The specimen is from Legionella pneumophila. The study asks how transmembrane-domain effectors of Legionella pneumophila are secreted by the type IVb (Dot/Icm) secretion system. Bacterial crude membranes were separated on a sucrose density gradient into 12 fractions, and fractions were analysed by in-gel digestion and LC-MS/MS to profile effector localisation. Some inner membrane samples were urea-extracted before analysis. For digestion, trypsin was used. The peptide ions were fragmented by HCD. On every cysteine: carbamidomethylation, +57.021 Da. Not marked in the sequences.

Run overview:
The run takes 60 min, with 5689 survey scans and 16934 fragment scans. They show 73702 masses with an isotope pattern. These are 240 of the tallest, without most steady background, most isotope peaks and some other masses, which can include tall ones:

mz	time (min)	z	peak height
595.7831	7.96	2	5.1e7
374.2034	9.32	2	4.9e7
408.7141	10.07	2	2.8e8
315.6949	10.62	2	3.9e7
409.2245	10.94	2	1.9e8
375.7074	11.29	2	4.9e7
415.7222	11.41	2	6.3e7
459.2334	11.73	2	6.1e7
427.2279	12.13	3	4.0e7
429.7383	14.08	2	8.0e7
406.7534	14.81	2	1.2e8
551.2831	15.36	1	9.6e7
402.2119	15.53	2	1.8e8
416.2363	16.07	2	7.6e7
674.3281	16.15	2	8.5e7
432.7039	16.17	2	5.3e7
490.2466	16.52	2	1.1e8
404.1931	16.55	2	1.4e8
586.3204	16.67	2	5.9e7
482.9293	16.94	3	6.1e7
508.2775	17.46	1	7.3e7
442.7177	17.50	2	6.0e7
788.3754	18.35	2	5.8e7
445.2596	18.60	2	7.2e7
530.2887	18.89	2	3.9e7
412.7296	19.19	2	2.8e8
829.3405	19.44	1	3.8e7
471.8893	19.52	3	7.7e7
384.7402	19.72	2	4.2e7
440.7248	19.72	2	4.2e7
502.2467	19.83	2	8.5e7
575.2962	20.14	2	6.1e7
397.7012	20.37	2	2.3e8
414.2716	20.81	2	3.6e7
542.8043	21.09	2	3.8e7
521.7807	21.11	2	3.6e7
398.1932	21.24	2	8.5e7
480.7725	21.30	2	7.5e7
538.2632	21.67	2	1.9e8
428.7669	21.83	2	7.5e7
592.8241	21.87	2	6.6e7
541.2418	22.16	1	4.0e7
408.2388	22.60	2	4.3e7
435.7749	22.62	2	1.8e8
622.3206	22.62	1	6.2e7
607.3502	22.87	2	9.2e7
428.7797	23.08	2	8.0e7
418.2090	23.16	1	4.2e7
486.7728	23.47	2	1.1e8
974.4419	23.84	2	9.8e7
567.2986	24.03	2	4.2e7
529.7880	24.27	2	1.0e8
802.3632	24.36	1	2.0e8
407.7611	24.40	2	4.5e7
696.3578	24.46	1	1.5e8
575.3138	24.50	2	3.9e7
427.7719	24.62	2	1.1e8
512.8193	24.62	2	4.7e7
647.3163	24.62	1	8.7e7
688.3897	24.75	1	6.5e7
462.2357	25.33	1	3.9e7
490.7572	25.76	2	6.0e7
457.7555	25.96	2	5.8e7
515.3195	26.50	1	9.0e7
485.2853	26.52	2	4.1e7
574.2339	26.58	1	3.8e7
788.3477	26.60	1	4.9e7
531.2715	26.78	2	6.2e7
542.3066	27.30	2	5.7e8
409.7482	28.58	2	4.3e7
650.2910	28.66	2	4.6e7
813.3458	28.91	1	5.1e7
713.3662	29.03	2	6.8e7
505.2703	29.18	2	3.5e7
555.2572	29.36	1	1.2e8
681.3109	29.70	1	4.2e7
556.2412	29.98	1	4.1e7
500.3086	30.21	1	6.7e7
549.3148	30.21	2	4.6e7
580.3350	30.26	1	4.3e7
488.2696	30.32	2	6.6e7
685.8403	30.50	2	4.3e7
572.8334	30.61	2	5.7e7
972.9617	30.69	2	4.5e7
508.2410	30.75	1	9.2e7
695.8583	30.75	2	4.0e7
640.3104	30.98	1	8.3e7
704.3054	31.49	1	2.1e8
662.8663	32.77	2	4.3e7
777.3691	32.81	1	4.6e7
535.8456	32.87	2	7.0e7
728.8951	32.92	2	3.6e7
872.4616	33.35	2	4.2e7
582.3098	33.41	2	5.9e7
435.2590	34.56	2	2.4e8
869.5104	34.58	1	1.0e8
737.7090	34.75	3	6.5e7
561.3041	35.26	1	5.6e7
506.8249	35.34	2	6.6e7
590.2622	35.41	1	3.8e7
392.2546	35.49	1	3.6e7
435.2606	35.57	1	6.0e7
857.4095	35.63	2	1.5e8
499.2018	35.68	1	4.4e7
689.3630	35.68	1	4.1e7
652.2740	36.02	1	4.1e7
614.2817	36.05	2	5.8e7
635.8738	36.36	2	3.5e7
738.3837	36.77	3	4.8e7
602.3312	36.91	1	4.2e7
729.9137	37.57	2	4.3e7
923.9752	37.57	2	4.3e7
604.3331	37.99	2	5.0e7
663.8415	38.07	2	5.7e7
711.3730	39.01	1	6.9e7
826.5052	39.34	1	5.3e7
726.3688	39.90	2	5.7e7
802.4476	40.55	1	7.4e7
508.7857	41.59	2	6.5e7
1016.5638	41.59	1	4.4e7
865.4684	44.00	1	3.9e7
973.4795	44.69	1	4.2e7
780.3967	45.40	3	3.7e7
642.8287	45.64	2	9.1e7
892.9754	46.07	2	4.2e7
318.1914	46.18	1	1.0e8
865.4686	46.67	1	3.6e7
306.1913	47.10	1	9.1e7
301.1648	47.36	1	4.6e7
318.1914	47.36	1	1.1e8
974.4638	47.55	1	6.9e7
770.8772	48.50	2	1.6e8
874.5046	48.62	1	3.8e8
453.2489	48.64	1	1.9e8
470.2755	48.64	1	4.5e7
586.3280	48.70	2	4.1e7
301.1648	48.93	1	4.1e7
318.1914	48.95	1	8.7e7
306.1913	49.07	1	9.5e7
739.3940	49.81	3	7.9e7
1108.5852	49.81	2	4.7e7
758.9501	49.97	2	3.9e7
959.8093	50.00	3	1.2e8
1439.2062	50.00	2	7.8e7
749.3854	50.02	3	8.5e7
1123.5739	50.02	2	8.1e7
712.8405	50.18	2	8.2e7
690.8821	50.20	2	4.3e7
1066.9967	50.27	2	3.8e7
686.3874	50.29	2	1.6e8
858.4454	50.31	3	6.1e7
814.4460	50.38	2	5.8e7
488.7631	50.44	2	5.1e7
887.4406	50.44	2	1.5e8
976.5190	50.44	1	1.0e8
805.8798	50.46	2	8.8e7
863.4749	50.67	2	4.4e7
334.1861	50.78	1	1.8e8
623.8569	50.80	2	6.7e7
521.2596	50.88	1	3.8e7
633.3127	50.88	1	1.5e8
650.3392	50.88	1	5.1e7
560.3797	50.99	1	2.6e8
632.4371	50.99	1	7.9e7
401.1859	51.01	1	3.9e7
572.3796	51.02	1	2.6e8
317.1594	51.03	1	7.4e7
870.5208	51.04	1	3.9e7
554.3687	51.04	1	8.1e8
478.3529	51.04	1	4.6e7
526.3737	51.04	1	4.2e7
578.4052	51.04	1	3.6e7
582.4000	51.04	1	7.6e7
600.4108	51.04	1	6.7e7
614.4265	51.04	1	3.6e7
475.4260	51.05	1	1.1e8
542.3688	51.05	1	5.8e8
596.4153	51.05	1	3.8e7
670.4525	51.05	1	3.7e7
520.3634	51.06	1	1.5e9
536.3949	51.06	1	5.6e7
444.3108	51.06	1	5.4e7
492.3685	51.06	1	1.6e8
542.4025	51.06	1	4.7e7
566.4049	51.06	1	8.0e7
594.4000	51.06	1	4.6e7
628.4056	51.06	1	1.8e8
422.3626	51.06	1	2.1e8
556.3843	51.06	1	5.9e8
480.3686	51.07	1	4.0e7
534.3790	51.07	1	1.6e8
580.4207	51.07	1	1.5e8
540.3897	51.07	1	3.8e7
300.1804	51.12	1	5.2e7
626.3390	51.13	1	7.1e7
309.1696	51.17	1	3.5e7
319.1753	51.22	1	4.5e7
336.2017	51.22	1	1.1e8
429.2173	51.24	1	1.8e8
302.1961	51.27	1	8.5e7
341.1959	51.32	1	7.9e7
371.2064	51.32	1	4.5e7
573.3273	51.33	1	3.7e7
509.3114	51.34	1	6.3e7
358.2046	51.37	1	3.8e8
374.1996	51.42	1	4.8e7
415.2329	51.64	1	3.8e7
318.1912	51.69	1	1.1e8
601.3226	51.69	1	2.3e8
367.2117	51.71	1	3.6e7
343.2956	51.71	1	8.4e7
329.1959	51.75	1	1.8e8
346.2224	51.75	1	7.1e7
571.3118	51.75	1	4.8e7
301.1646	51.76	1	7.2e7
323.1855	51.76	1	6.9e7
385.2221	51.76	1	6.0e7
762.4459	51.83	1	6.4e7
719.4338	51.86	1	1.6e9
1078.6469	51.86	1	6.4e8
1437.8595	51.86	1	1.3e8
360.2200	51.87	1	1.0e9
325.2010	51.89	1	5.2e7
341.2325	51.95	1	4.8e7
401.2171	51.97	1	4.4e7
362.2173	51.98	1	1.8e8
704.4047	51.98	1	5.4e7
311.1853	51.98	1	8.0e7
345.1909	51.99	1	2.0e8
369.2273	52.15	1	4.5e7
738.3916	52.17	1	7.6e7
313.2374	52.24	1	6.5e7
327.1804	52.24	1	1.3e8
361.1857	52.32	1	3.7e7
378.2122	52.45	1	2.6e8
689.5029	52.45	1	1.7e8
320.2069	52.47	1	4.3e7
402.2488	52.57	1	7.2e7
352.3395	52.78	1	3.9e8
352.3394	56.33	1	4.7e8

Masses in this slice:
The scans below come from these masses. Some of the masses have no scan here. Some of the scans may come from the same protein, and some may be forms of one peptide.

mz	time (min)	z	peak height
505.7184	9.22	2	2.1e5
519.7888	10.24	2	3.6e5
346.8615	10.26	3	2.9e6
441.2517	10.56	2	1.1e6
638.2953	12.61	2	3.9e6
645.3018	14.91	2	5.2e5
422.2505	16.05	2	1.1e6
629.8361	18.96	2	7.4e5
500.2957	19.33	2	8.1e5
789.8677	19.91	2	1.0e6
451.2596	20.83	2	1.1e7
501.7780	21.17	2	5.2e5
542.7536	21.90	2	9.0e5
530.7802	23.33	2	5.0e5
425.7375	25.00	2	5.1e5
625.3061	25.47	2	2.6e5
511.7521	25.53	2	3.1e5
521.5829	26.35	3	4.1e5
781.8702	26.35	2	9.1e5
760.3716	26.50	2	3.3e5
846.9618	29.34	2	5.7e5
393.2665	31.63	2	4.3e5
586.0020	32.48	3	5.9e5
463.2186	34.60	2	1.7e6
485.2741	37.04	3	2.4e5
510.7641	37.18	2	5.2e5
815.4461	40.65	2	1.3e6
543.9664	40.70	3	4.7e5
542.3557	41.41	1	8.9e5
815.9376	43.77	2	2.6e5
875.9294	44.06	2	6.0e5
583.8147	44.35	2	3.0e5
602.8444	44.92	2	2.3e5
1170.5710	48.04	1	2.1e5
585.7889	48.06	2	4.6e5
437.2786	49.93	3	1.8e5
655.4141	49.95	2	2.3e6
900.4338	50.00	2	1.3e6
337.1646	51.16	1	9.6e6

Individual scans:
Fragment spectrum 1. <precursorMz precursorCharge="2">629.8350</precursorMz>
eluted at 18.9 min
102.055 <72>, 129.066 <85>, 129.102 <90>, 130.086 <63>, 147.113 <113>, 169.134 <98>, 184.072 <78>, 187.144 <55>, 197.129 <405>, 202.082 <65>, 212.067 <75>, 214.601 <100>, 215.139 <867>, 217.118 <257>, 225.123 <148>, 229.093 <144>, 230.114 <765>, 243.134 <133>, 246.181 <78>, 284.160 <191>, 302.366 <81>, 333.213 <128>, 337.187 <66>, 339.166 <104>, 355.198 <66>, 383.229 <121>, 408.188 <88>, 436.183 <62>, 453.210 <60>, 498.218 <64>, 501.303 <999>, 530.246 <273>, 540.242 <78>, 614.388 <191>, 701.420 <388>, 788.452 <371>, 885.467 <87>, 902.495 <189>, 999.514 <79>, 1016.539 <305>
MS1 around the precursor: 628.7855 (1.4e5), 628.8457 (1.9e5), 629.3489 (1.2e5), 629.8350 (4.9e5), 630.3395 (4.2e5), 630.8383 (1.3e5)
Peak labels: {"147.113": "y1", "246.181": "y2", "333.213": "y3", "501.303": "y5", "614.388": "y6", "701.420": "y7", "788.452": "y8", "902.495": "y9", "1016.539": "y10", "243.134": "b2", "129.102": "y1-H2O", "130.086": "y1-NH3", "885.467": "y9-NH3", "999.514": "y10-NH3", "225.123": "b2-H2O", "339.166": "b3-H2O", "453.210": "b4-H2O", "540.242": "b5-H2O", "102.055": "a1", "215.139": "a2", "184.072": "int(NS-H2O)", "202.082": "int(NS)", "229.093": "int(NN)", "355.198": "int(PASV)"}
Potential peptides: {"EINNSSLPASVK": 0.99}
From: LigA, interaptin (lpg0693, Q5ZXN8)

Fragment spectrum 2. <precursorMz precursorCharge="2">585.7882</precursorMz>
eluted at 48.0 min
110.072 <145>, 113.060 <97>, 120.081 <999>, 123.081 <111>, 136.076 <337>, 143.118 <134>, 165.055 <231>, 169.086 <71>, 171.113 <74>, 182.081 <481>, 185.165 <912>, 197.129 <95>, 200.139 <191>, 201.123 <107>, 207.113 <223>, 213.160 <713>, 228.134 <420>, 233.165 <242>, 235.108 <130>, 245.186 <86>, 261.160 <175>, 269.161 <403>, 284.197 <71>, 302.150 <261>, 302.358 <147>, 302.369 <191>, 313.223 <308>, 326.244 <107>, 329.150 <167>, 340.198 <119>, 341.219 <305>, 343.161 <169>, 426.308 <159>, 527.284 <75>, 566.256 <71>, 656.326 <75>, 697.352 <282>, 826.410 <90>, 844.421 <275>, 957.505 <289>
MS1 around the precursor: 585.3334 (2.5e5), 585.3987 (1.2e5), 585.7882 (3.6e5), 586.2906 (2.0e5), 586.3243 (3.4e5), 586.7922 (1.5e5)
Peak labels: {"182.081": "y1", "329.150": "y2", "228.134": "b2", "343.161": "b3", "527.284": "b5", "656.326": "b6", "200.139": "a2", "120.081": "imm F", "136.076": "imm Y"}
Potential peptides: {"NLDIAEVSFY": 0.99}
From: Alkaline phosphatase family protein (JBJ86_07680, A0AAN5T1J1)

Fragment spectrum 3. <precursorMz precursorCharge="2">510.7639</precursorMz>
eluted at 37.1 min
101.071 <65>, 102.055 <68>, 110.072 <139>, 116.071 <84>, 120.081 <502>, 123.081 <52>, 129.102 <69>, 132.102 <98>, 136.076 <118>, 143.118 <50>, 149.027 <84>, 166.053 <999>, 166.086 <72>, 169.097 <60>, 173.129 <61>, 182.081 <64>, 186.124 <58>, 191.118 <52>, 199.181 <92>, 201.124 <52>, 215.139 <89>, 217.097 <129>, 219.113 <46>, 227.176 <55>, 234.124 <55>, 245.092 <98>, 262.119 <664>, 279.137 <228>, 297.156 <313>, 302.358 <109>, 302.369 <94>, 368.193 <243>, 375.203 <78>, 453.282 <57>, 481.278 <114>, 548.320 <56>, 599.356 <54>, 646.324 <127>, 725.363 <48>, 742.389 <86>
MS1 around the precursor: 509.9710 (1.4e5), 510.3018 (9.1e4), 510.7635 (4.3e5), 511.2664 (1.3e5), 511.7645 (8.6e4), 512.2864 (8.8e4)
Peak labels: {"166.053": "y1", "279.137": "y2", "646.324": "y6", "262.119": "b2", "375.203": "b3", "742.389": "b7", "102.055": "y1-CH4SO", "215.139": "y2-CH4SO", "245.092": "b2-NH3", "725.363": "b7-NH3", "234.124": "a2", "169.097": "int(PA)", "297.156": "int(PAQ)", "368.193": "int(PAQA)", "481.278": "int(PAQAL)", "101.071": "imm Q", "120.081": "imm F"}
Potential peptides: {"FNLPAQALM[+15.9949]": 0.99}
From: Alkaline phosphatase family protein (JBJ86_07680, A0AAN5T1J1)

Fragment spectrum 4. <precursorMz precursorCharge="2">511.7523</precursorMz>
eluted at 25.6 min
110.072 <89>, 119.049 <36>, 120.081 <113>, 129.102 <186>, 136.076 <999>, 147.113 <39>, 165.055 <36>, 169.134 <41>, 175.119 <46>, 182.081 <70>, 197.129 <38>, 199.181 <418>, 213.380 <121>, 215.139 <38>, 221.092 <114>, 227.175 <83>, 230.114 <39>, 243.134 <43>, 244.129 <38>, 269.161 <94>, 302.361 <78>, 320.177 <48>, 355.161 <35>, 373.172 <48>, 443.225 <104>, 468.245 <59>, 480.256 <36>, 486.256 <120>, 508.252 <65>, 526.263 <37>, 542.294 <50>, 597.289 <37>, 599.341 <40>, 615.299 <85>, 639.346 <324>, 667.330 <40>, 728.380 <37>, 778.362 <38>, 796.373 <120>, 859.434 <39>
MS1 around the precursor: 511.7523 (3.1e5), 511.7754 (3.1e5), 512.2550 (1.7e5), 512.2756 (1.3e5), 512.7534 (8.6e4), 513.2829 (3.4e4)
Peak labels: {"269.161": "y2", "443.225": "y4", "542.294": "y5", "639.346": "y6", "320.177": "y6 2+", "859.434": "y8", "221.092": "b2", "169.134": "int(PV-CO)", "197.129": "int(PV)", "508.252": "int(PVSSH)", "110.072": "imm H", "136.076": "imm Y"}
Potential peptides: {"YGYPVSSHL": 0.99}
From: LigA, interaptin (lpg0693, Q5ZXN8)

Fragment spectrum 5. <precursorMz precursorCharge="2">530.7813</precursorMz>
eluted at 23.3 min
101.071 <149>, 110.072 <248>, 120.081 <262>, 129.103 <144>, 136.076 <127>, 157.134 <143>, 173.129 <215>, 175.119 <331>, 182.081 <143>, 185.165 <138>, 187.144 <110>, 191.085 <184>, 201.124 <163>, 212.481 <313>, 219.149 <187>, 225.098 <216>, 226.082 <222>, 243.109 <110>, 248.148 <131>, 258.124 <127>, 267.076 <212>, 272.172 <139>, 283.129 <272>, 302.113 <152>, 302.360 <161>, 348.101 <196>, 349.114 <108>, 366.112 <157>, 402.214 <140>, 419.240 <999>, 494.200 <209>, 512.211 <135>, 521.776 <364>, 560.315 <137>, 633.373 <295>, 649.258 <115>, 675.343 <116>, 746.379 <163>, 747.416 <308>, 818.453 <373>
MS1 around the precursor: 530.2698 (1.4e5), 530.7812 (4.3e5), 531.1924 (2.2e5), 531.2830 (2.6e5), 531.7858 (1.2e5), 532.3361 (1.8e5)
Peak labels: {"175.119": "y1", "419.240": "y3", "633.373": "y5", "747.416": "y6", "818.453": "y7", "243.109": "b2", "402.214": "y3-NH3", "225.098": "b2-H2O", "226.082": "b2-NH3", "512.211": "b5-NH3", "101.071": "a1", "521.776": "parent-H2O 2+", "120.081": "imm F"}
Potential peptides: {"QNANTLPFR": 0.99}
From: Alkaline phosphatase family protein (JBJ86_07680, A0AAN5T1J1)

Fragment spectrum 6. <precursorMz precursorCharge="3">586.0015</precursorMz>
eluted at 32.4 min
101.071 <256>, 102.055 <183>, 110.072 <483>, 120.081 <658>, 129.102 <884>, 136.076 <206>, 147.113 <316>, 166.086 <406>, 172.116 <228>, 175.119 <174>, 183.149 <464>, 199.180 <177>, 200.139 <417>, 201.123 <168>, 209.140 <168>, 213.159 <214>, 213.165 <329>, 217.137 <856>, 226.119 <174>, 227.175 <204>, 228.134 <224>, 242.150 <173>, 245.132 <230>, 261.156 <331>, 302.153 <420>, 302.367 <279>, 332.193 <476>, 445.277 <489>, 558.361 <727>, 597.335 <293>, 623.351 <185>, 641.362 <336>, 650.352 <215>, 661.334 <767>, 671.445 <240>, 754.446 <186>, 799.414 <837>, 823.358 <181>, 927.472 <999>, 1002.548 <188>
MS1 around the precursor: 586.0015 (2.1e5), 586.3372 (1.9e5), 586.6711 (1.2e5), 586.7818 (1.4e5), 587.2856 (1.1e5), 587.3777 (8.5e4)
Peak labels: {"147.113": "y1", "261.156": "y2", "332.193": "y3", "445.277": "y4", "558.361": "y5", "671.445": "y6", "1002.548": "y9", "228.134": "b2", "641.362": "b6", "754.446": "b7", "129.102": "y1-H2O", "623.351": "b6-H2O", "200.139": "a2", "102.055": "imm E"}
Potential peptides: {"NLKPSTLSDEIILANK": 0.99}
From: Alkaline phosphatase family protein (JBJ86_07680, A0AAN5T1J1)

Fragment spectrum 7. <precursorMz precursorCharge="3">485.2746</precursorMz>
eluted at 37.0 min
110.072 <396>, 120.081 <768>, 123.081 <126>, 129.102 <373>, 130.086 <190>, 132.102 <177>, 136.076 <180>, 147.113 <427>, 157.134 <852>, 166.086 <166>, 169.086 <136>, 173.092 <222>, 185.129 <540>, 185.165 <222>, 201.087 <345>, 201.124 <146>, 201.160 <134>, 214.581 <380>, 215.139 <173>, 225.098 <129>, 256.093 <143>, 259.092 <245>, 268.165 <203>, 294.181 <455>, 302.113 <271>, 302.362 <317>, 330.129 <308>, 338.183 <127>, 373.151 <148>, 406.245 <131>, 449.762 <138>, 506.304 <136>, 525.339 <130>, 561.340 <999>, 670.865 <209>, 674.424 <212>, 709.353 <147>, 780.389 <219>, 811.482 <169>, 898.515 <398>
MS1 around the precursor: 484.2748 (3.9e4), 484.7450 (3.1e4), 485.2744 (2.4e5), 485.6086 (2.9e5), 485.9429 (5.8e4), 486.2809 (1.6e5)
Peak labels: {"147.113": "y1", "294.181": "y2", "561.340": "y5", "674.424": "y6", "811.482": "y7", "406.245": "y7 2+", "898.515": "y8", "449.762": "y8 2+", "506.304": "y9 2+", "670.865": "y12 2+", "185.129": "b2", "780.389": "b7", "129.102": "y1-H2O", "130.086": "y1-NH3", "157.134": "a2", "173.092": "int(AE-CO)", "201.087": "int(AE)", "201.124": "int(IS)", "225.098": "int(SH)", "259.092": "int(EE)", "268.165": "int(LPG)", "330.129": "int(AEE)", "338.183": "int(ISH)", "110.072": "imm H", "120.081": "imm F"}
Potential peptides: {"LAEEISHLPGIFK": 0.99}
From: Alkaline phosphatase family protein (JBJ86_07680, A0AAN5T1J1)

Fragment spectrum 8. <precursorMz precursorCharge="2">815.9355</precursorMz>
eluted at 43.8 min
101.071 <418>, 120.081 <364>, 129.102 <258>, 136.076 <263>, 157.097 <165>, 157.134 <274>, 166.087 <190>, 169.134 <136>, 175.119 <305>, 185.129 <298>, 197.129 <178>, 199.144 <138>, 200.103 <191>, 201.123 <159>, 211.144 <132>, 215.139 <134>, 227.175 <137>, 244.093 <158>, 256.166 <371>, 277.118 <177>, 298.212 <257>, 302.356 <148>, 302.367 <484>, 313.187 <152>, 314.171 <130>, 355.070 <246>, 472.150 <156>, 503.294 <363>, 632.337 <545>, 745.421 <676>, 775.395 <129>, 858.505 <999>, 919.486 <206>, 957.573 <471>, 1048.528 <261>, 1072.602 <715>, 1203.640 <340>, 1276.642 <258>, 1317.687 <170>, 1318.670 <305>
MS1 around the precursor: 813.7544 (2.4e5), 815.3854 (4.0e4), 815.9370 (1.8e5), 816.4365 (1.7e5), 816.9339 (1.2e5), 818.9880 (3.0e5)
Peak labels: {"175.119": "y1", "503.294": "y4", "919.486": "y8", "1048.528": "y9", "1276.642": "y11", "157.097": "b2", "256.166": "b3", "129.102": "a2", "101.071": "imm Q"}
Potential peptides: {"GVVVDIETTVN[+0.9840]SIQR": 0.95}
From: Cell division protein FtsA (ftsA, A0AAN5P865)

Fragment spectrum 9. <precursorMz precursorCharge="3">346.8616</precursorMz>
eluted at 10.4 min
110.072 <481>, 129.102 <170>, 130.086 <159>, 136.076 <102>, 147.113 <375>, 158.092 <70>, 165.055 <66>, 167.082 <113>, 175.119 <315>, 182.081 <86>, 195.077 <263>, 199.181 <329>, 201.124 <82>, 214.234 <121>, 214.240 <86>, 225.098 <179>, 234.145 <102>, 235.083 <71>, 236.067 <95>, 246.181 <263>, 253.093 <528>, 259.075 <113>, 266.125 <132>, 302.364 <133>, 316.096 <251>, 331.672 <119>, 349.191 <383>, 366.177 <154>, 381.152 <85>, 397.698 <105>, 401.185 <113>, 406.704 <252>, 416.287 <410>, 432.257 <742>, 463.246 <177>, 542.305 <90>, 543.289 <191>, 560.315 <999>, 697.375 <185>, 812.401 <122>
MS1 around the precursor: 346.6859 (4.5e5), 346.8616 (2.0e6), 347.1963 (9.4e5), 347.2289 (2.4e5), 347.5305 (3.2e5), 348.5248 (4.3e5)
Peak labels: {"175.119": "y1", "432.257": "y4", "560.315": "y5", "697.375": "y6", "349.191": "y6 2+", "812.401": "y7", "406.704": "y7 2+", "463.246": "y8 2+", "158.092": "y1-NH3", "542.305": "y5-H2O", "543.289": "y5-NH3", "397.698": "y7-H2O 2+", "199.181": "a2", "201.124": "int(SI)", "225.098": "int(DH-CO)", "253.093": "int(DH)", "266.125": "int(HQ)", "366.177": "int(IDH)", "381.152": "int(DHQ)", "110.072": "imm H"}
Potential peptides: {"IIDHQGSIR": 0.99}
From: Cell division protein FtsA (ftsA, A0AAN5P865)

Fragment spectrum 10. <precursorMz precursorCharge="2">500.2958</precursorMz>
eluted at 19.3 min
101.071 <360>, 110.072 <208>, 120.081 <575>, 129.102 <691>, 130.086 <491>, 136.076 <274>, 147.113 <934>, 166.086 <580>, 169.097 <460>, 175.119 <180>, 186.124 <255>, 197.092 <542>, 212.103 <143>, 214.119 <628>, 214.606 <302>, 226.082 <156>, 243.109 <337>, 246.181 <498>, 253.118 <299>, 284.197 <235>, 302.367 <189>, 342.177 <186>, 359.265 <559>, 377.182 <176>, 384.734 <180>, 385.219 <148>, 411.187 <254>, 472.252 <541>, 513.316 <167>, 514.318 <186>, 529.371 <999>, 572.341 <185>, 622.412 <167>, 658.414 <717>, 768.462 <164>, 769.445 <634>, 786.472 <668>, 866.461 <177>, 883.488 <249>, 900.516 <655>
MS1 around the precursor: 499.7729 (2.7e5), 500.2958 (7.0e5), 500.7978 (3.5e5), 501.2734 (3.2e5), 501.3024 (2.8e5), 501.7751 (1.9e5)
Peak labels: {"147.113": "y1", "246.181": "y2", "359.265": "y3", "529.371": "y5", "658.414": "y6", "786.472": "y7", "900.516": "y8", "214.119": "b2", "342.177": "b3", "129.102": "y1-H2O", "130.086": "y1-NH3", "768.462": "y7-H2O", "769.445": "y7-NH3", "384.734": "y7-H2O 2+", "883.488": "y8-NH3", "197.092": "b2-NH3", "186.124": "a2", "243.109": "int(NQ)", "284.197": "int(GIL)", "101.071": "imm Q"}
Potential peptides: {"VNQEGILVK": 0.99}
From: LigA, interaptin (lpg0693, Q5ZXN8)

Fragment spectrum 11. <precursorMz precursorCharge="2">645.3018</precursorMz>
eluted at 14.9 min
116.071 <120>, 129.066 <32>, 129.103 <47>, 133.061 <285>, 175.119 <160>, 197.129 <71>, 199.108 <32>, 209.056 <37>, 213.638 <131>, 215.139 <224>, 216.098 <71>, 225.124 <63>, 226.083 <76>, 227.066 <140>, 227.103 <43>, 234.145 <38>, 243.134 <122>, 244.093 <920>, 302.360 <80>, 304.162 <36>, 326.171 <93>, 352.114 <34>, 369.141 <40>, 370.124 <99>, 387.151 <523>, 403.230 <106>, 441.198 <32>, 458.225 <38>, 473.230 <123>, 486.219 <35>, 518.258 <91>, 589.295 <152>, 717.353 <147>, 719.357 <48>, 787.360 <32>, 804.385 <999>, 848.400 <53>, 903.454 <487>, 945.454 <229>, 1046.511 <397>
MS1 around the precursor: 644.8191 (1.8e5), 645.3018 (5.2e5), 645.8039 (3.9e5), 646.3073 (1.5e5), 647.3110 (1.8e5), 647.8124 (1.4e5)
Peak labels: {"175.119": "y1", "304.162": "y2", "403.230": "y3", "518.258": "y4", "589.295": "y5", "717.353": "y6", "804.385": "y7", "903.454": "y8", "1046.511": "y9", "244.093": "b2", "387.151": "b3", "486.219": "b4", "787.360": "y7-NH3", "226.083": "b2-H2O", "227.066": "b2-NH3", "369.141": "b3-H2O", "370.124": "b3-NH3", "216.098": "a2", "458.225": "a4", "215.139": "int(E[+14.0157]V-CO)", "225.124": "int(E[+14.0157]V-H2O)", "243.134": "int(E[+14.0157]V)"}
Potential peptides: {"DQE[+14.0157]VSQADVER": 0.90}
From: Cell division protein FtsA (ftsA, A0AAN5P865)

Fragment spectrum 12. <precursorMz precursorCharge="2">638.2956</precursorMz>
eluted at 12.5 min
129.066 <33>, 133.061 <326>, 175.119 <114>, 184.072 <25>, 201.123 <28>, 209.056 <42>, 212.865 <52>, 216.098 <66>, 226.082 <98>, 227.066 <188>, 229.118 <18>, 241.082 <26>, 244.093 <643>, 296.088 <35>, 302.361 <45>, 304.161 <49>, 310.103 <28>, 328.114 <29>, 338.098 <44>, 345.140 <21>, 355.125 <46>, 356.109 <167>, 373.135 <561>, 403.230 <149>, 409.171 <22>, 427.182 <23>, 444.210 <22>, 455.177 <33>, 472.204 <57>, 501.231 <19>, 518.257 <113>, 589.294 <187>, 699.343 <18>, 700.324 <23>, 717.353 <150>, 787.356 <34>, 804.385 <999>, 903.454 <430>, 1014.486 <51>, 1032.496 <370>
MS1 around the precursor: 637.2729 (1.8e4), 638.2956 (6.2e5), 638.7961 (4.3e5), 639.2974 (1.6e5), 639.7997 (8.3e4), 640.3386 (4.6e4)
Relative to scan 11, the neutral mass is about 14.01 Da lighter. Recurring here: scan 11's y1, y2, y3, y4, y5, y6, y7 and y8. Moved by the same mass: that scan's b3 to 373.135, b4 to 472.204, y9 to 1032.496.
Peak labels: {"175.119": "y1", "304.161": "y2", "403.230": "y3", "518.257": "y4", "589.294": "y5", "717.353": "y6", "804.385": "y7", "903.454": "y8", "1032.496": "y9", "244.093": "b2", "373.135": "b3", "472.204": "b4", "501.231": "y4-NH3", "699.343": "y6-H2O", "700.324": "y6-NH3", "787.356": "y7-NH3", "1014.486": "y9-H2O", "226.082": "b2-H2O", "227.066": "b2-NH3", "355.125": "b3-H2O", "356.109": "b3-NH3", "455.177": "b4-NH3", "216.098": "a2", "345.140": "a3", "444.210": "a4", "201.123": "int(EV-CO)", "229.118": "int(EV)"}
Potential peptides: {"DQEVSQADVER": 0.99}
From: Cell division protein FtsA (ftsA, A0AAN5P865)

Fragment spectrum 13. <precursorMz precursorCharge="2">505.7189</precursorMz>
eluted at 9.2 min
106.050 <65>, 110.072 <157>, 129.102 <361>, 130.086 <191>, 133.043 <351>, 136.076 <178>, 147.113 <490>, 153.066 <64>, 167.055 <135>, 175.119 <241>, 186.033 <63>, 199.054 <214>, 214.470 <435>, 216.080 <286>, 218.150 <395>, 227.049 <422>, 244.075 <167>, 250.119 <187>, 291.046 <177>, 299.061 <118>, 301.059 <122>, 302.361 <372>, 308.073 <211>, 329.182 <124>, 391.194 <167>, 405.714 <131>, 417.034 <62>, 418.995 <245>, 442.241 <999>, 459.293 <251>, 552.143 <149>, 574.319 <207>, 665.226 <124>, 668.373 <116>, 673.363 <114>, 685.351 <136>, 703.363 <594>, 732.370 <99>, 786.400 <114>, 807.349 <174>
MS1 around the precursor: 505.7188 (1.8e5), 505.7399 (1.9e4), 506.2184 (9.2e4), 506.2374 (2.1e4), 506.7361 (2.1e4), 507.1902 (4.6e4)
Peak labels: {"147.113": "y1", "218.150": "y2", "459.293": "y4", "574.319": "y5", "703.363": "y6", "308.073": "b2", "552.143": "b4", "665.226": "b5", "129.102": "y1-H2O", "130.086": "y1-NH3", "329.182": "y3-NH3", "685.351": "y6-H2O", "786.400": "y7-CH4SO", "244.075": "b2-CH4SO", "133.043": "a1"}
Potential peptides: {"CM[+15.9949]EDLQAK": 0.99}
From: Alkaline phosphatase family protein (JBJ86_07680, A0AAN5T1J1)

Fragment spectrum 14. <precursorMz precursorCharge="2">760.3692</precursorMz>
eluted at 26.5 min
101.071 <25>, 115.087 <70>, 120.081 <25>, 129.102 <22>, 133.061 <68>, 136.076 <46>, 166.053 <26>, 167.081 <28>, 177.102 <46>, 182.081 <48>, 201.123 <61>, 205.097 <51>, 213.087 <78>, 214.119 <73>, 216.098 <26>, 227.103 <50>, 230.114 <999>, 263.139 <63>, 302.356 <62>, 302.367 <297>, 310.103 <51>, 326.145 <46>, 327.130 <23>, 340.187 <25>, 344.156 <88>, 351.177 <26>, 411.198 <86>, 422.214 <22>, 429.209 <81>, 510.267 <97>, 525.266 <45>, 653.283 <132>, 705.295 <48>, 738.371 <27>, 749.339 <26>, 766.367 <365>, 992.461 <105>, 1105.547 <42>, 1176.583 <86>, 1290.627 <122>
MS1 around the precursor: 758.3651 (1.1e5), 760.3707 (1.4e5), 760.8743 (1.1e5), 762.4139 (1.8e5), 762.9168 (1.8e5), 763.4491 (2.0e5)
Peak labels: {"133.061": "y1", "230.114": "y2", "344.156": "y3", "214.119": "b2", "351.177": "b3", "422.214": "b4", "653.283": "b6", "766.367": "b7", "992.461": "b9", "1105.547": "b10", "1176.583": "b11", "1290.627": "b12", "213.087": "y2-NH3", "326.145": "y3-H2O", "327.130": "y3-NH3", "749.339": "b7-NH3", "738.371": "a7", "227.103": "int(PE)", "340.187": "int(LPE)", "525.266": "int(PELAN)"}
Potential peptides: {"VNHACALPELANPN": 0.99}
From: Cell division protein FtsA (ftsA, A0AAN5P865)

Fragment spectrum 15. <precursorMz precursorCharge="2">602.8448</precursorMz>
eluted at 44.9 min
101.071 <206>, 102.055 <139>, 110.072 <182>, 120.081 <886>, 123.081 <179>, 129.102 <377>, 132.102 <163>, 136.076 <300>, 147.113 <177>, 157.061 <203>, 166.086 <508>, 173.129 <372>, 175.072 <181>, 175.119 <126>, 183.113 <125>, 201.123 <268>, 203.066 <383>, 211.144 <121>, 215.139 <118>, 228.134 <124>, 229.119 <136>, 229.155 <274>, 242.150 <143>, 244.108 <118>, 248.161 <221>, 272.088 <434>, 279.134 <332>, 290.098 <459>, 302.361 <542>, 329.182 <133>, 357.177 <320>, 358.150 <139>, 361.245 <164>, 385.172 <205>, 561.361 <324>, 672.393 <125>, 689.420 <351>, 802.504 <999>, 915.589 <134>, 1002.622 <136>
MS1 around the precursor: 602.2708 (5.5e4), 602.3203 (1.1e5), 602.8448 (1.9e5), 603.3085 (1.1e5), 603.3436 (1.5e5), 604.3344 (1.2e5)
Peak labels: {"147.113": "y1", "248.161": "y2", "361.245": "y3", "561.361": "y5", "689.420": "y6", "802.504": "y7", "915.589": "y8", "1002.622": "y9", "203.066": "b2", "290.098": "b3", "129.102": "y1-H2O", "672.393": "y6-NH3", "272.088": "b3-H2O", "385.172": "b4-H2O", "175.072": "a2", "329.182": "int(LQS)", "101.071": "imm Q"}
Potential peptides: {"SDSILQSLLTK": 0.99}
From: LigA, interaptin (lpg0693, Q5ZXN8)

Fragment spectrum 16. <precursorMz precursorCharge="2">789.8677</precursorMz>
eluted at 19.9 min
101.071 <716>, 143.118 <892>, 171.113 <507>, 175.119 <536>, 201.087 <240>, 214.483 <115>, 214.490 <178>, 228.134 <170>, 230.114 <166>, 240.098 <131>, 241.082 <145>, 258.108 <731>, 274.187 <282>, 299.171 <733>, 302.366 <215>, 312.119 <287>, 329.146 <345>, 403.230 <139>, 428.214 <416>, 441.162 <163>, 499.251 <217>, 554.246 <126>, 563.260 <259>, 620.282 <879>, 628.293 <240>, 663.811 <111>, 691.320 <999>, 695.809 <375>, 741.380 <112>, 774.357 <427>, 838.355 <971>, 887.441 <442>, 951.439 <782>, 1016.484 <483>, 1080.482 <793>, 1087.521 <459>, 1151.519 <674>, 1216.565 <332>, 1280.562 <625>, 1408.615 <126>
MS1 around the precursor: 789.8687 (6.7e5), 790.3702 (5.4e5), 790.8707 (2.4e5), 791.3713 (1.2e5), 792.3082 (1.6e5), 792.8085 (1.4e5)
Peak labels: {"175.119": "y1", "274.187": "y2", "403.230": "y3", "563.260": "y4", "620.282": "y5", "691.320": "y6", "838.355": "y7", "951.439": "y8", "1080.482": "y9", "1151.519": "y10", "1280.562": "y11", "1408.615": "y12", "171.113": "b2", "299.171": "b3", "428.214": "b4", "499.251": "b5", "628.293": "b6", "741.380": "b7", "774.357": "y7-CH4SO", "887.441": "y8-CH4SO", "1016.484": "y9-CH4SO", "1087.521": "y10-CH4SO", "1216.565": "y11-CH4SO", "695.809": "y12-H2O 2+", "143.118": "a2", "201.087": "int(EA)", "228.134": "int(VQ)", "230.114": "int(QE-CO)", "240.098": "int(QE-H2O)", "258.108": "int(QE)", "329.146": "int(QEA)", "101.071": "imm Q"}
Potential peptides: {"AVQEAELM[+15.9949]AGCEVR": 0.99}
From: Cell division protein FtsA (ftsA, A0AAN5P865)

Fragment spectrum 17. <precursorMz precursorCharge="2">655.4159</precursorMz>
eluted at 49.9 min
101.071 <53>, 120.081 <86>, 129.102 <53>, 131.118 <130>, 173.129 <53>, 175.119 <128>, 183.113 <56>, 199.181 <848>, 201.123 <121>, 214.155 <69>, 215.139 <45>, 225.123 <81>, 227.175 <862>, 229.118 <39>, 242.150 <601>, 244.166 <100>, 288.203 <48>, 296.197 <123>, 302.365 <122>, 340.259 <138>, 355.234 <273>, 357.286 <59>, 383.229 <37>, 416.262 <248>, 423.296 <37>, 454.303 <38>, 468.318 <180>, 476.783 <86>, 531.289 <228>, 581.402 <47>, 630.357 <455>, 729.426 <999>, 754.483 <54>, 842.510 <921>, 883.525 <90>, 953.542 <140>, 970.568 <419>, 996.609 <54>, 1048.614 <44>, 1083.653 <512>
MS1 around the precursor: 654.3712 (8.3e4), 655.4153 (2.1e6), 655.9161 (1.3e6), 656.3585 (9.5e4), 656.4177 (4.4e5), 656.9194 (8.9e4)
Peak labels: {"175.119": "y1", "288.203": "y2", "416.262": "y3", "531.289": "y4", "630.357": "y5", "729.426": "y6", "842.510": "y7", "970.568": "y8", "1083.653": "y9", "227.175": "b2", "340.259": "b3", "468.318": "b4", "581.402": "b5", "953.542": "y8-NH3", "476.783": "y8-H2O 2+", "199.181": "a2", "214.155": "int(LQ-CO)", "242.150": "int(LQ)", "355.234": "int(ILQ)", "454.303": "int(LQIV)", "101.071": "imm Q"}
Potential peptides: {"LILQIVVDQLR": 0.99}
From: Alkaline phosphatase family protein (JBJ86_07680, A0AAN5T1J1)

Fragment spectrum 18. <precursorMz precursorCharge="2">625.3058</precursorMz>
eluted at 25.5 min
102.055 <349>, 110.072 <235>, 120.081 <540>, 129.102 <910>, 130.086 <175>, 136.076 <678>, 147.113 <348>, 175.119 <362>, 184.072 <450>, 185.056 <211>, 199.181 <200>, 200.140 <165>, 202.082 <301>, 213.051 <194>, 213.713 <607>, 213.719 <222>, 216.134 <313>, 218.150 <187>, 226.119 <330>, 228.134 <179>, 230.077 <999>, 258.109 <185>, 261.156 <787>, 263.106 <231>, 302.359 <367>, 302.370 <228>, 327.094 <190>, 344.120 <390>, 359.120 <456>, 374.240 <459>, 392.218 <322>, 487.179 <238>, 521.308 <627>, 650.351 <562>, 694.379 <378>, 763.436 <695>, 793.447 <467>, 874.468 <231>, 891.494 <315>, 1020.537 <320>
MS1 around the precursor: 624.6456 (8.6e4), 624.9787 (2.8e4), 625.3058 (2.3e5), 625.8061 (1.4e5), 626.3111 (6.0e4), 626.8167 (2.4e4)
Peak labels: {"147.113": "y1", "261.156": "y2", "374.240": "y3", "521.308": "y4", "650.351": "y5", "763.436": "y6", "891.494": "y7", "1020.537": "y8", "230.077": "b2", "359.120": "b3", "487.179": "b4", "129.102": "y1-H2O", "130.086": "y1-NH3", "874.468": "y7-NH3", "213.051": "b2-NH3", "202.082": "a2", "200.140": "int(IN-CO)", "228.134": "int(IN)", "258.109": "int(EQ)", "102.055": "imm E", "120.081": "imm F"}
Potential peptides: {"NDEQIEFINK": 0.99}
From: LigA, interaptin (lpg0693, Q5ZXN8)

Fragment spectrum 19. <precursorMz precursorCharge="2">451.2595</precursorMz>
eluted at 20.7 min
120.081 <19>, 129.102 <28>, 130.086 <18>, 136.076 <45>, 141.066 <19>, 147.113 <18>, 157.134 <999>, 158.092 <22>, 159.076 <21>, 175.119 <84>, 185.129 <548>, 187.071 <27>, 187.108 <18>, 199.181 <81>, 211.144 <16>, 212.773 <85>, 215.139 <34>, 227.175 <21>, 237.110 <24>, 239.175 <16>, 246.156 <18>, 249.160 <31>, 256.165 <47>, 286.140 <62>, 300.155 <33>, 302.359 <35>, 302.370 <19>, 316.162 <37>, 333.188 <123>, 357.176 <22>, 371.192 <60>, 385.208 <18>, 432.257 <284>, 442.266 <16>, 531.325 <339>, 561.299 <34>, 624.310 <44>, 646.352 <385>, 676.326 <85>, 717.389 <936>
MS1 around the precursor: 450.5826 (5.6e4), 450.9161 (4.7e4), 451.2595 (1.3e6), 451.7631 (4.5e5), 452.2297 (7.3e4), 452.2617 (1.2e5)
Peak labels: {"175.119": "y1", "246.156": "y2", "333.188": "y3", "432.257": "y4", "531.325": "y5", "646.352": "y6", "717.389": "y7", "185.129": "b2", "256.165": "b3", "371.192": "b4", "158.092": "y1-NH3", "316.162": "y3-NH3", "157.134": "a2", "141.066": "int(SA-H2O)", "159.076": "int(SA)", "187.071": "int(AD)", "187.108": "int(VS)", "286.140": "int(ADV)", "300.155": "int(LAD)", "385.208": "int(ADVV)"}
Potential peptides: {"ALADVVSAR": 0.99}
From: Cell division protein FtsA (ftsA, A0AAN5P865)

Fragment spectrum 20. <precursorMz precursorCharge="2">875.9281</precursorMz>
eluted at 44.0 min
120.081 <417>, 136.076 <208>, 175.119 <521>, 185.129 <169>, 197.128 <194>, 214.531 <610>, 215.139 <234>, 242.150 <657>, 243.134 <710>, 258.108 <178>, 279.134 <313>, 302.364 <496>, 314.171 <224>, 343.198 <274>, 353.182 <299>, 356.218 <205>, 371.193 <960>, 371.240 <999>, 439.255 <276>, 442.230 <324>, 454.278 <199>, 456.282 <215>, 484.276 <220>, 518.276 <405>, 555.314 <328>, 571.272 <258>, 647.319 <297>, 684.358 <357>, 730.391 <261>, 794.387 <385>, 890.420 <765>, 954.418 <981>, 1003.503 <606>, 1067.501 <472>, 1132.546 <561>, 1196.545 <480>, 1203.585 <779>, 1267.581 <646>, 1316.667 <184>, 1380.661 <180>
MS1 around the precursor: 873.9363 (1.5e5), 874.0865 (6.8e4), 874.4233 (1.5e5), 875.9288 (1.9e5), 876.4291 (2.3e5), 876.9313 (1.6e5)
Peak labels: {"175.119": "y1", "371.240": "y3", "518.276": "y4", "647.319": "y5", "794.387": "y6", "954.418": "y7", "1067.501": "y8", "1196.545": "y9", "1267.581": "y10", "1380.661": "y11", "242.150": "b3", "371.193": "b4", "484.276": "b5", "555.314": "b6", "684.358": "b7", "454.278": "y4-CH4SO", "730.391": "y6-CH4SO", "890.420": "y7-CH4SO", "1003.503": "y8-CH4SO", "1132.546": "y9-CH4SO", "1203.585": "y10-CH4SO", "1316.667": "y11-CH4SO", "353.182": "b4-H2O", "343.198": "a4", "456.282": "a5", "185.129": "int(AI)", "197.128": "int(PV)", "215.139": "int(IE-CO)", "243.134": "int(IE)", "314.171": "int(AIE)", "356.218": "int(IEL)", "120.081": "imm F"}
Potential peptides: {"GAIELAELCFEM[+15.9949]PVR": 0.99}
From: Cell division protein FtsA (ftsA, A0AAN5P865)

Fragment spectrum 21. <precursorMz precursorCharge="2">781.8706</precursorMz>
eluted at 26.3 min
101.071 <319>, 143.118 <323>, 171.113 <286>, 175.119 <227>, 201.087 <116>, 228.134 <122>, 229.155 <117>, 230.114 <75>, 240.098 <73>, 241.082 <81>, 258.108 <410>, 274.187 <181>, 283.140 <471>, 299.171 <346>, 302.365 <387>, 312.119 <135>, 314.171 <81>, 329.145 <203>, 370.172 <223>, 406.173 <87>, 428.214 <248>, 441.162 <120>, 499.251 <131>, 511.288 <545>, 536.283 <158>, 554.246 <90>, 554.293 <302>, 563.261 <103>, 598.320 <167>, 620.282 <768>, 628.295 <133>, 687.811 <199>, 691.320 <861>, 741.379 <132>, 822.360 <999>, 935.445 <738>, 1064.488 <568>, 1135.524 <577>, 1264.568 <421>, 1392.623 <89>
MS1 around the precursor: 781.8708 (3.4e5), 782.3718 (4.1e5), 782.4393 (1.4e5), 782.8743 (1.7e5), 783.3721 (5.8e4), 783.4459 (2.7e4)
Compared with scan 16, the neutral mass is about 15.99 Da lighter. Recurring here: that scan's b5, b6, b7, y1, y2, y4, y5 and y6. Moved by the same mass: that scan's y7 to 822.360, y8 to 935.445, y9 to 1064.488, y10 to 1135.524, y11 to 1264.568.
Peak labels: {"175.119": "y1", "274.187": "y2", "563.261": "y4", "620.282": "y5", "691.320": "y6", "822.360": "y7", "935.445": "y8", "1064.488": "y9", "1135.524": "y10", "1264.568": "y11", "1392.623": "y12", "171.113": "b2", "299.171": "b3", "428.214": "b4", "499.251": "b5", "628.295": "b6", "741.379": "b7", "687.811": "y12-H2O 2+", "143.118": "a2", "201.087": "int(EA)", "228.134": "int(VQ)", "230.114": "int(QE-CO)", "240.098": "int(QE-H2O)", "258.108": "int(QE)", "314.171": "int(AEL)", "329.145": "int(QEA)", "101.071": "imm Q"}
Potential peptides: {"AVQEAELMAGCEVR": 0.99}
From: Cell division protein FtsA (ftsA, A0AAN5P865)

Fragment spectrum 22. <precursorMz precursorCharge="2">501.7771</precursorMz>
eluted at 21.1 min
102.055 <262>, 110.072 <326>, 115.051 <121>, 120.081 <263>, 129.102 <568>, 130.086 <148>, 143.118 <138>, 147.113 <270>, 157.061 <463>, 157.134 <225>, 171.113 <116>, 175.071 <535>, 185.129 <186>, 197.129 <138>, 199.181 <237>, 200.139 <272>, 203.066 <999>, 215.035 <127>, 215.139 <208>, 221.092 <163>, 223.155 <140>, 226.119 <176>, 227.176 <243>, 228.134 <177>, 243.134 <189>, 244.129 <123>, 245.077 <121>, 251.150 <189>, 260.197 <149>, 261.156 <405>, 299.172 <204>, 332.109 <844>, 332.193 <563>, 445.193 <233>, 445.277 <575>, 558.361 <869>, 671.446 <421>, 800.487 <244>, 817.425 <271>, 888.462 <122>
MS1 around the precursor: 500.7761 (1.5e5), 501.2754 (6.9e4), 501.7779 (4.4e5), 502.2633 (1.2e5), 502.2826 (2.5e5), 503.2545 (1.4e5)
Against scan 6, the neutral mass is about 753.44 Da lighter. Recurring here: that scan's y1, y2, y3, y4, y5 and y6.
Peak labels: {"147.113": "y1", "261.156": "y2", "332.193": "y3", "445.277": "y4", "558.361": "y5", "671.446": "y6", "800.487": "y7", "203.066": "b2", "332.109": "b3", "445.193": "b4", "129.102": "y1-H2O", "130.086": "y1-NH3", "244.129": "y2-NH3", "175.071": "a2", "157.134": "int(LA-CO)", "185.129": "int(LA)", "199.181": "int(II-CO)", "215.139": "int(EI-CO)", "227.176": "int(II)", "243.134": "int(EI)", "245.077": "int(DE)", "299.172": "int(LAN)", "102.055": "imm E"}
Potential peptides: {"SDEIILANK": 0.99}
From: Alkaline phosphatase family protein (JBJ86_07680, A0AAN5T1J1)

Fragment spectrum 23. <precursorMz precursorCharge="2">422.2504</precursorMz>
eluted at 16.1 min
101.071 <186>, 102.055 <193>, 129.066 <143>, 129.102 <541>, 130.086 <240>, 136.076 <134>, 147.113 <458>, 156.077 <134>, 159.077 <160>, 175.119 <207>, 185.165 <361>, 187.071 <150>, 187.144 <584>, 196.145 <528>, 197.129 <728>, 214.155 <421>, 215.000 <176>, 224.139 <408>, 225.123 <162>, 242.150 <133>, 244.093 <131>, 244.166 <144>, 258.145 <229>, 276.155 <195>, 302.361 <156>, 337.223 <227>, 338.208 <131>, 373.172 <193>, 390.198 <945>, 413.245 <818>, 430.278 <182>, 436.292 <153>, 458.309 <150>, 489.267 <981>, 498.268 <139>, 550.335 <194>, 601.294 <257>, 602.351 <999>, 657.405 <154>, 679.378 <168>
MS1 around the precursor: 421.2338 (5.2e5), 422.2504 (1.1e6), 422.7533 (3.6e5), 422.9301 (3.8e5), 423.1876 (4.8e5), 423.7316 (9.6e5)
Peak labels: {"147.113": "y1", "276.155": "y2", "390.198": "y3", "489.267": "y4", "602.351": "y5", "242.150": "b2", "129.102": "y1-H2O", "130.086": "y1-NH3", "258.145": "y2-H2O", "373.172": "y3-NH3", "224.139": "b2-H2O", "225.123": "b2-NH3", "337.223": "b3-H2O", "338.208": "b3-NH3", "436.292": "b4-H2O", "550.335": "b5-H2O", "679.378": "b6-H2O", "101.071": "a1", "214.155": "a2", "413.245": "parent-H2O 2+", "244.093": "int(NE)", "102.055": "imm E"}
Potential peptides: {"QLLVNEK": 0.99}
From: Alkaline phosphatase family protein (JBJ86_07680, A0AAN5T1J1)

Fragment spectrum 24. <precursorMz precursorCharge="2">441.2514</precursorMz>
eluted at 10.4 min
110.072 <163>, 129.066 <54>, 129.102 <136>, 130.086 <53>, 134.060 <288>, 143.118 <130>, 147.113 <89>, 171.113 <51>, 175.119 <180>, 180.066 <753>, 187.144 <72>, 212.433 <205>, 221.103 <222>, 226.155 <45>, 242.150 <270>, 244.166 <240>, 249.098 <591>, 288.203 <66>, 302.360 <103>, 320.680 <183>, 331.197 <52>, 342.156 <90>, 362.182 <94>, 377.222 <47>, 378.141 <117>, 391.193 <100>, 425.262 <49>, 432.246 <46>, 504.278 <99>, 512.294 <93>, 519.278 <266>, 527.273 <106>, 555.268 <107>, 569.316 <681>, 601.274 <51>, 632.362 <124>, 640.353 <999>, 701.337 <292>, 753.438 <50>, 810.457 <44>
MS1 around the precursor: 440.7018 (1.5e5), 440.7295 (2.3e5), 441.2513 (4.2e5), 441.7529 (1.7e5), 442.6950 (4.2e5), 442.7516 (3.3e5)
Peak labels: {"175.119": "y1", "288.203": "y2", "425.262": "y3", "512.294": "y4", "569.316": "y5", "640.353": "y6", "320.680": "y6 2+", "753.438": "y7", "377.222": "y7 2+", "810.457": "y8", "129.066": "b2", "242.150": "b3", "432.246": "parent-H2O 2+", "110.072": "imm H"}
Potential peptides: {"AGIAGSHIR": 0.99}
From: Cell division protein FtsA (ftsA, A0AAN5P865)

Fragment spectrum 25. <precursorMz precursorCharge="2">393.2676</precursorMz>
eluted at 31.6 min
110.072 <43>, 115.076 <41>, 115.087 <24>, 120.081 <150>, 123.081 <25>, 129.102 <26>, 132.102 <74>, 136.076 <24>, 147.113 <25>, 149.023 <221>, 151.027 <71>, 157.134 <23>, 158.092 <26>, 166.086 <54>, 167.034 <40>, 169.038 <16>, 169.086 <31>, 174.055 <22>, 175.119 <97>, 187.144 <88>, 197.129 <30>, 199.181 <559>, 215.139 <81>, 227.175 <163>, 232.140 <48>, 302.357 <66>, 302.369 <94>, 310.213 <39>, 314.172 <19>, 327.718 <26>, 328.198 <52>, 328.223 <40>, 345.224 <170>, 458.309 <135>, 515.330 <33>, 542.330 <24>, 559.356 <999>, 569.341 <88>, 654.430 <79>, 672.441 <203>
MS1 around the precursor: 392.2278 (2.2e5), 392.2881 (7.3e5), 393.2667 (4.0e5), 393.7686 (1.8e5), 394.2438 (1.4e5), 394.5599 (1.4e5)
Peak labels: {"175.119": "y1", "232.140": "y2", "345.224": "y3", "458.309": "y4", "559.356": "y5", "672.441": "y6", "227.175": "b2", "328.223": "b3", "158.092": "y1-NH3", "328.198": "y3-NH3", "542.330": "y5-NH3", "654.430": "y6-H2O", "327.718": "y6-H2O 2+", "310.213": "b3-H2O", "199.181": "a2", "187.144": "int(LT-CO)", "197.129": "int(LT-H2O)", "215.139": "int(LT)"}
Potential peptides: {"ILTILGR": 0.99}
From: LigA, interaptin (lpg0693, Q5ZXN8)

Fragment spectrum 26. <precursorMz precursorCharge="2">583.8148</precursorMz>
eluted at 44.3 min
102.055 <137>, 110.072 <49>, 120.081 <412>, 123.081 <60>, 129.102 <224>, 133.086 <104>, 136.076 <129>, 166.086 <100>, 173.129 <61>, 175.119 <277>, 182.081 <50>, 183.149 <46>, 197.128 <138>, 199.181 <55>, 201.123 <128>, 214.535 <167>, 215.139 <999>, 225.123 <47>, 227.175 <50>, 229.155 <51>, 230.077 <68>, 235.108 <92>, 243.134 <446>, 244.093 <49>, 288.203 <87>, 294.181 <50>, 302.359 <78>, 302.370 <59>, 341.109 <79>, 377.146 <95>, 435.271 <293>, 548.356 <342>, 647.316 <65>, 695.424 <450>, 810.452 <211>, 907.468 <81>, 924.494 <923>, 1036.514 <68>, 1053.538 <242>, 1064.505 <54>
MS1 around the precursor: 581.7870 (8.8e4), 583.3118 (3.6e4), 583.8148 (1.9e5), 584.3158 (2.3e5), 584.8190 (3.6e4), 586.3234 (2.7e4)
Peak labels: {"175.119": "y1", "288.203": "y2", "435.271": "y3", "548.356": "y4", "695.424": "y5", "810.452": "y6", "924.494": "y7", "1053.538": "y8", "243.134": "b2", "907.468": "y7-NH3", "1036.514": "y8-NH3", "225.123": "b2-H2O", "215.139": "a2", "230.077": "int(ND)", "244.093": "int(EN)", "377.146": "int(NDF)", "102.055": "imm E", "120.081": "imm F"}
Potential peptides: {"LENDFLFLR": 0.99}
From: Transmembrane protein (JBK99_15225, A0AAN5Q6R3)

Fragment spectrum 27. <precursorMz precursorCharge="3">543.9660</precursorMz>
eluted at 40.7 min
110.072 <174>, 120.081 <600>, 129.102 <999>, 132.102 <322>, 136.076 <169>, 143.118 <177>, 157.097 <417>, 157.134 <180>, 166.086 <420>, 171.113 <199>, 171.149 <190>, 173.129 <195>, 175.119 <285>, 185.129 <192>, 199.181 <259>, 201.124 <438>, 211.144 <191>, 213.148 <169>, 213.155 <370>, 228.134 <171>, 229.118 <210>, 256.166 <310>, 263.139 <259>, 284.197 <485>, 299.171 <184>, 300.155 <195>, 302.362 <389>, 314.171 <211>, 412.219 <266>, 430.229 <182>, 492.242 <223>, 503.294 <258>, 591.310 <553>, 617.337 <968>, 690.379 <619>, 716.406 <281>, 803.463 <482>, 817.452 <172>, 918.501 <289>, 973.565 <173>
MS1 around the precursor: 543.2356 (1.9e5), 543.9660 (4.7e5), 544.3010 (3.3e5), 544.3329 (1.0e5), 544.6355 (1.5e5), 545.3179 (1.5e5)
Against scan 8, this peptide measures about 0.98 Da lighter. Recurring here: that scan's b2, b3, y1 and y4. Moved by the same mass: that scan's y8 to 918.501.
Peak labels: {"175.119": "y1", "503.294": "y4", "617.337": "y5", "716.406": "y6", "817.452": "y7", "918.501": "y8", "157.097": "b2", "256.166": "b3", "129.102": "a2", "314.171": "int(VVD)"}
Potential peptides: {"GVVVDIETTVNSIQR": 0.99}
From: Cell division protein FtsA (ftsA, A0AAN5P865)

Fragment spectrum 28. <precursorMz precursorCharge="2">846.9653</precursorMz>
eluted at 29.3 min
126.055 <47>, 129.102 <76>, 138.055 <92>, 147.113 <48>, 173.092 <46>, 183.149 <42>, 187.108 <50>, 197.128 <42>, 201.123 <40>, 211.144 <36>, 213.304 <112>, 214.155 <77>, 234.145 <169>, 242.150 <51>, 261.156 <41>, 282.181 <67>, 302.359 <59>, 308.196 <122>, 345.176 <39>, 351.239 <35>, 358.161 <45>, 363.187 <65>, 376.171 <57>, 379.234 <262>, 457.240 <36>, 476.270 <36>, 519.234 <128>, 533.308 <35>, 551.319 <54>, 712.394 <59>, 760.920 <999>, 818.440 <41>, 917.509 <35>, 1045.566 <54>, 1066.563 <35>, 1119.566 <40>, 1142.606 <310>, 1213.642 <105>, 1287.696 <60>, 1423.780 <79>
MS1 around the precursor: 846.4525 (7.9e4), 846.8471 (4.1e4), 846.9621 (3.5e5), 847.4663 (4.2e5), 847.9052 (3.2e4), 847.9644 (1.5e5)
Peak labels: {"147.113": "y1", "234.145": "y2", "363.187": "y3", "476.270": "y4", "1142.606": "y10", "1213.642": "y11", "1423.780": "y13", "712.394": "y13 2+", "760.920": "y14 2+", "173.092": "b2", "551.319": "b6", "129.102": "y1-H2O", "345.176": "y3-H2O", "533.308": "b6-H2O", "242.150": "a3", "183.149": "int(PI-CO)", "197.128": "int(PV)", "211.144": "int(PI)", "282.181": "int(PIA)", "308.196": "int(PPI)", "379.234": "int(APPI)"}
Potential peptides: {"TAPPIAPVNEVQIESK": 0.99}
From: LigA, interaptin (lpg0693, Q5ZXN8)

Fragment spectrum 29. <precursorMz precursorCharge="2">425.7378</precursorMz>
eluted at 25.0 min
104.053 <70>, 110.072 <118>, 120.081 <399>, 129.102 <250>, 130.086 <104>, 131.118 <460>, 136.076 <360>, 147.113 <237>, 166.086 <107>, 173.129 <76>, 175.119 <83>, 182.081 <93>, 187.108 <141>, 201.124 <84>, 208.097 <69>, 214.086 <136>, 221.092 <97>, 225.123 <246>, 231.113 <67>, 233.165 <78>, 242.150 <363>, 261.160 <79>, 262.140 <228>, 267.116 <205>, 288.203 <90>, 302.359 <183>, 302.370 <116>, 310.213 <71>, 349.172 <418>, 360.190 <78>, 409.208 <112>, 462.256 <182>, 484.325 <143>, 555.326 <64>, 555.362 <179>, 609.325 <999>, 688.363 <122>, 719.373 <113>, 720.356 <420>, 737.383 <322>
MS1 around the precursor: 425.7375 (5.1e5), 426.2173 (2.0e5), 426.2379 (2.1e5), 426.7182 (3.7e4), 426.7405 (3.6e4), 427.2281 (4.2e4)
Peak labels: {"147.113": "y1", "262.140": "y2", "349.172": "y3", "462.256": "y4", "609.325": "y5", "737.383": "y6", "242.150": "b2", "129.102": "y1-H2O", "130.086": "y1-NH3", "719.373": "y6-H2O", "720.356": "y6-NH3", "360.190": "y6-H2O 2+", "225.123": "b2-NH3", "173.129": "int(LS-CO)", "201.124": "int(LS)", "233.165": "int(FL-CO)", "261.160": "int(FL)", "120.081": "imm F"}
Potential peptides: {"IQFLSDK": 0.99}
From: LigA, interaptin (lpg0693, Q5ZXN8)

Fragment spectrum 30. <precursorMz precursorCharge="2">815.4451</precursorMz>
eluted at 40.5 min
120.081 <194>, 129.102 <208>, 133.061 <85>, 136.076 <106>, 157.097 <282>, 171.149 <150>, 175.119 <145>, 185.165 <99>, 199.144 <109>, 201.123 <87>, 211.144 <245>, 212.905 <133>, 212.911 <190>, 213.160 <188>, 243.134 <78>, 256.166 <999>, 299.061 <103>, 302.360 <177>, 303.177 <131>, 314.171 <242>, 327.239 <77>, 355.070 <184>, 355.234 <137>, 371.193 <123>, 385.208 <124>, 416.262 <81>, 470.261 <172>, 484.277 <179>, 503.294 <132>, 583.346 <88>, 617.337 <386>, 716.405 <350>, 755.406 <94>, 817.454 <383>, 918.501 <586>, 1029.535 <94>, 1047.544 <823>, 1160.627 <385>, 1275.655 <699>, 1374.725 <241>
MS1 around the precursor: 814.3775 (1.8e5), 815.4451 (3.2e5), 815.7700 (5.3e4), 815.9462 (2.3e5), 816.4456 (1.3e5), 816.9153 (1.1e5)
The same neutral mass as scan 27, at another charge and at about the same time. Recurring here: scan 27's b2, b3, y1, y4, y5, y6, y7 and y8.
Peak labels: {"175.119": "y1", "303.177": "y2", "416.262": "y3", "503.294": "y4", "617.337": "y5", "716.405": "y6", "817.454": "y7", "918.501": "y8", "1047.544": "y9", "1160.627": "y10", "1275.655": "y11", "1374.725": "y12", "157.097": "b2", "256.166": "b3", "355.234": "b4", "470.261": "b5", "583.346": "b6", "1029.535": "y9-H2O", "129.102": "a2", "327.239": "a4", "171.149": "int(VV-CO)", "199.144": "int(VV)", "201.123": "int(TV)", "243.134": "int(IE)", "314.171": "int(VVD)"}
Potential peptides: {"GVVVDIETTVNSIQR": 0.99}
From: Cell division protein FtsA (ftsA, A0AAN5P865)

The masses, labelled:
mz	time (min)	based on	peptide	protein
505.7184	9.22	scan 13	CM[+15.9949]EDLQAK	Alkaline phosphatase family protein (A0AAN5T1J1)
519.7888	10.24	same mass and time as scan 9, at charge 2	IIDHQGSIR	ftsA
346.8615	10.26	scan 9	IIDHQGSIR	ftsA
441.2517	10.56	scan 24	AGIAGSHIR	ftsA
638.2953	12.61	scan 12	DQEVSQADVER	ftsA
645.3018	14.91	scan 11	DQE[+14.0157]VSQADVER	ftsA
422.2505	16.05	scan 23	QLLVNEK	Alkaline phosphatase family protein (A0AAN5T1J1)
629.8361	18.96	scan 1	EINNSSLPASVK	LigA, interaptin (Q5ZXN8)
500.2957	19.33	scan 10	VNQEGILVK	LigA, interaptin (Q5ZXN8)
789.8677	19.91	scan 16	AVQEAELM[+15.9949]AGCEVR	ftsA
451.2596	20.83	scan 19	ALADVVSAR	ftsA
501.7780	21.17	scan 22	SDEIILANK	Alkaline phosphatase family protein (A0AAN5T1J1)
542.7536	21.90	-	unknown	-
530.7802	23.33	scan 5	QNANTLPFR	Alkaline phosphatase family protein (A0AAN5T1J1)
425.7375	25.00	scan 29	IQFLSDK	LigA, interaptin (Q5ZXN8)
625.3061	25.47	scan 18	NDEQIEFINK	LigA, interaptin (Q5ZXN8)
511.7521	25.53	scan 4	YGYPVSSHL	LigA, interaptin (Q5ZXN8)
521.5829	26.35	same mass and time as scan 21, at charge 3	AVQEAELMAGCEVR	ftsA
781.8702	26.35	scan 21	AVQEAELMAGCEVR	ftsA
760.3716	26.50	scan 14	VNHACALPELANPN	ftsA
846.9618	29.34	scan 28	TAPPIAPVNEVQIESK	LigA, interaptin (Q5ZXN8)
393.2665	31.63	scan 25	ILTILGR	LigA, interaptin (Q5ZXN8)
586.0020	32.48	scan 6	NLKPSTLSDEIILANK	Alkaline phosphatase family protein (A0AAN5T1J1)
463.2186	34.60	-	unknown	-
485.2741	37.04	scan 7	LAEEISHLPGIFK	Alkaline phosphatase family protein (A0AAN5T1J1)
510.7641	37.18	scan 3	FNLPAQALM[+15.9949]	Alkaline phosphatase family protein (A0AAN5T1J1)
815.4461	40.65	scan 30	GVVVDIETTVNSIQR	ftsA
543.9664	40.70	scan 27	GVVVDIETTVNSIQR	ftsA
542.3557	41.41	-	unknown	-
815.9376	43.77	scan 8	GVVVDIETTVN[+0.9840]SIQR	ftsA
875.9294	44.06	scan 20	GAIELAELCFEM[+15.9949]PVR	ftsA
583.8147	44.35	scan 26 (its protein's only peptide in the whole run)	LENDFLFLR	Transmembrane protein (A0AAN5Q6R3) (rests on one peptide)
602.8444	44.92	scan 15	SDSILQSLLTK	LigA, interaptin (Q5ZXN8)
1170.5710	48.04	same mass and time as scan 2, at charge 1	NLDIAEVSFY	Alkaline phosphatase family protein (A0AAN5T1J1)
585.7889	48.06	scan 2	NLDIAEVSFY	Alkaline phosphatase family protein (A0AAN5T1J1)
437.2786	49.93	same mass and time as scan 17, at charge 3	LILQIVVDQLR	Alkaline phosphatase family protein (A0AAN5T1J1)
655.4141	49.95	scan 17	LILQIVVDQLR	Alkaline phosphatase family protein (A0AAN5T1J1)
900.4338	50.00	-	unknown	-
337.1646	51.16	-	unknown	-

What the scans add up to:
- Scans 1, 4, 10, 15, 18, 25, 28 and 29: 8 peptides of LigA, interaptin (lpg0693, Q5ZXN8). These scans cover residues 23-32, 141-147, 219-227, 467-475, 764-775, 1299-1309, 1340-1346 and 1379-1394 of its 1426 residues.
- Scans 2, 3, 5, 6, 7, 13, 17, 22 and 23: 9 peptides of Alkaline phosphatase family protein (JBJ86_07680, A0AAN5T1J1). These scans cover residues 34-44, 116-123, 141-156, 227-235, 277-283, 387-395 and 413-435 of its 553 residues.
- Scans 8, 9, 11, 12, 14, 16, 19, 20, 21, 24, 27 and 30: 8 peptides of Cell division protein FtsA (ftsA, A0AAN5P865). These scans cover residues 49-77, 81-89, 101-111, 136-144, 259-272, 292-300 and 336-350 of its 412 residues.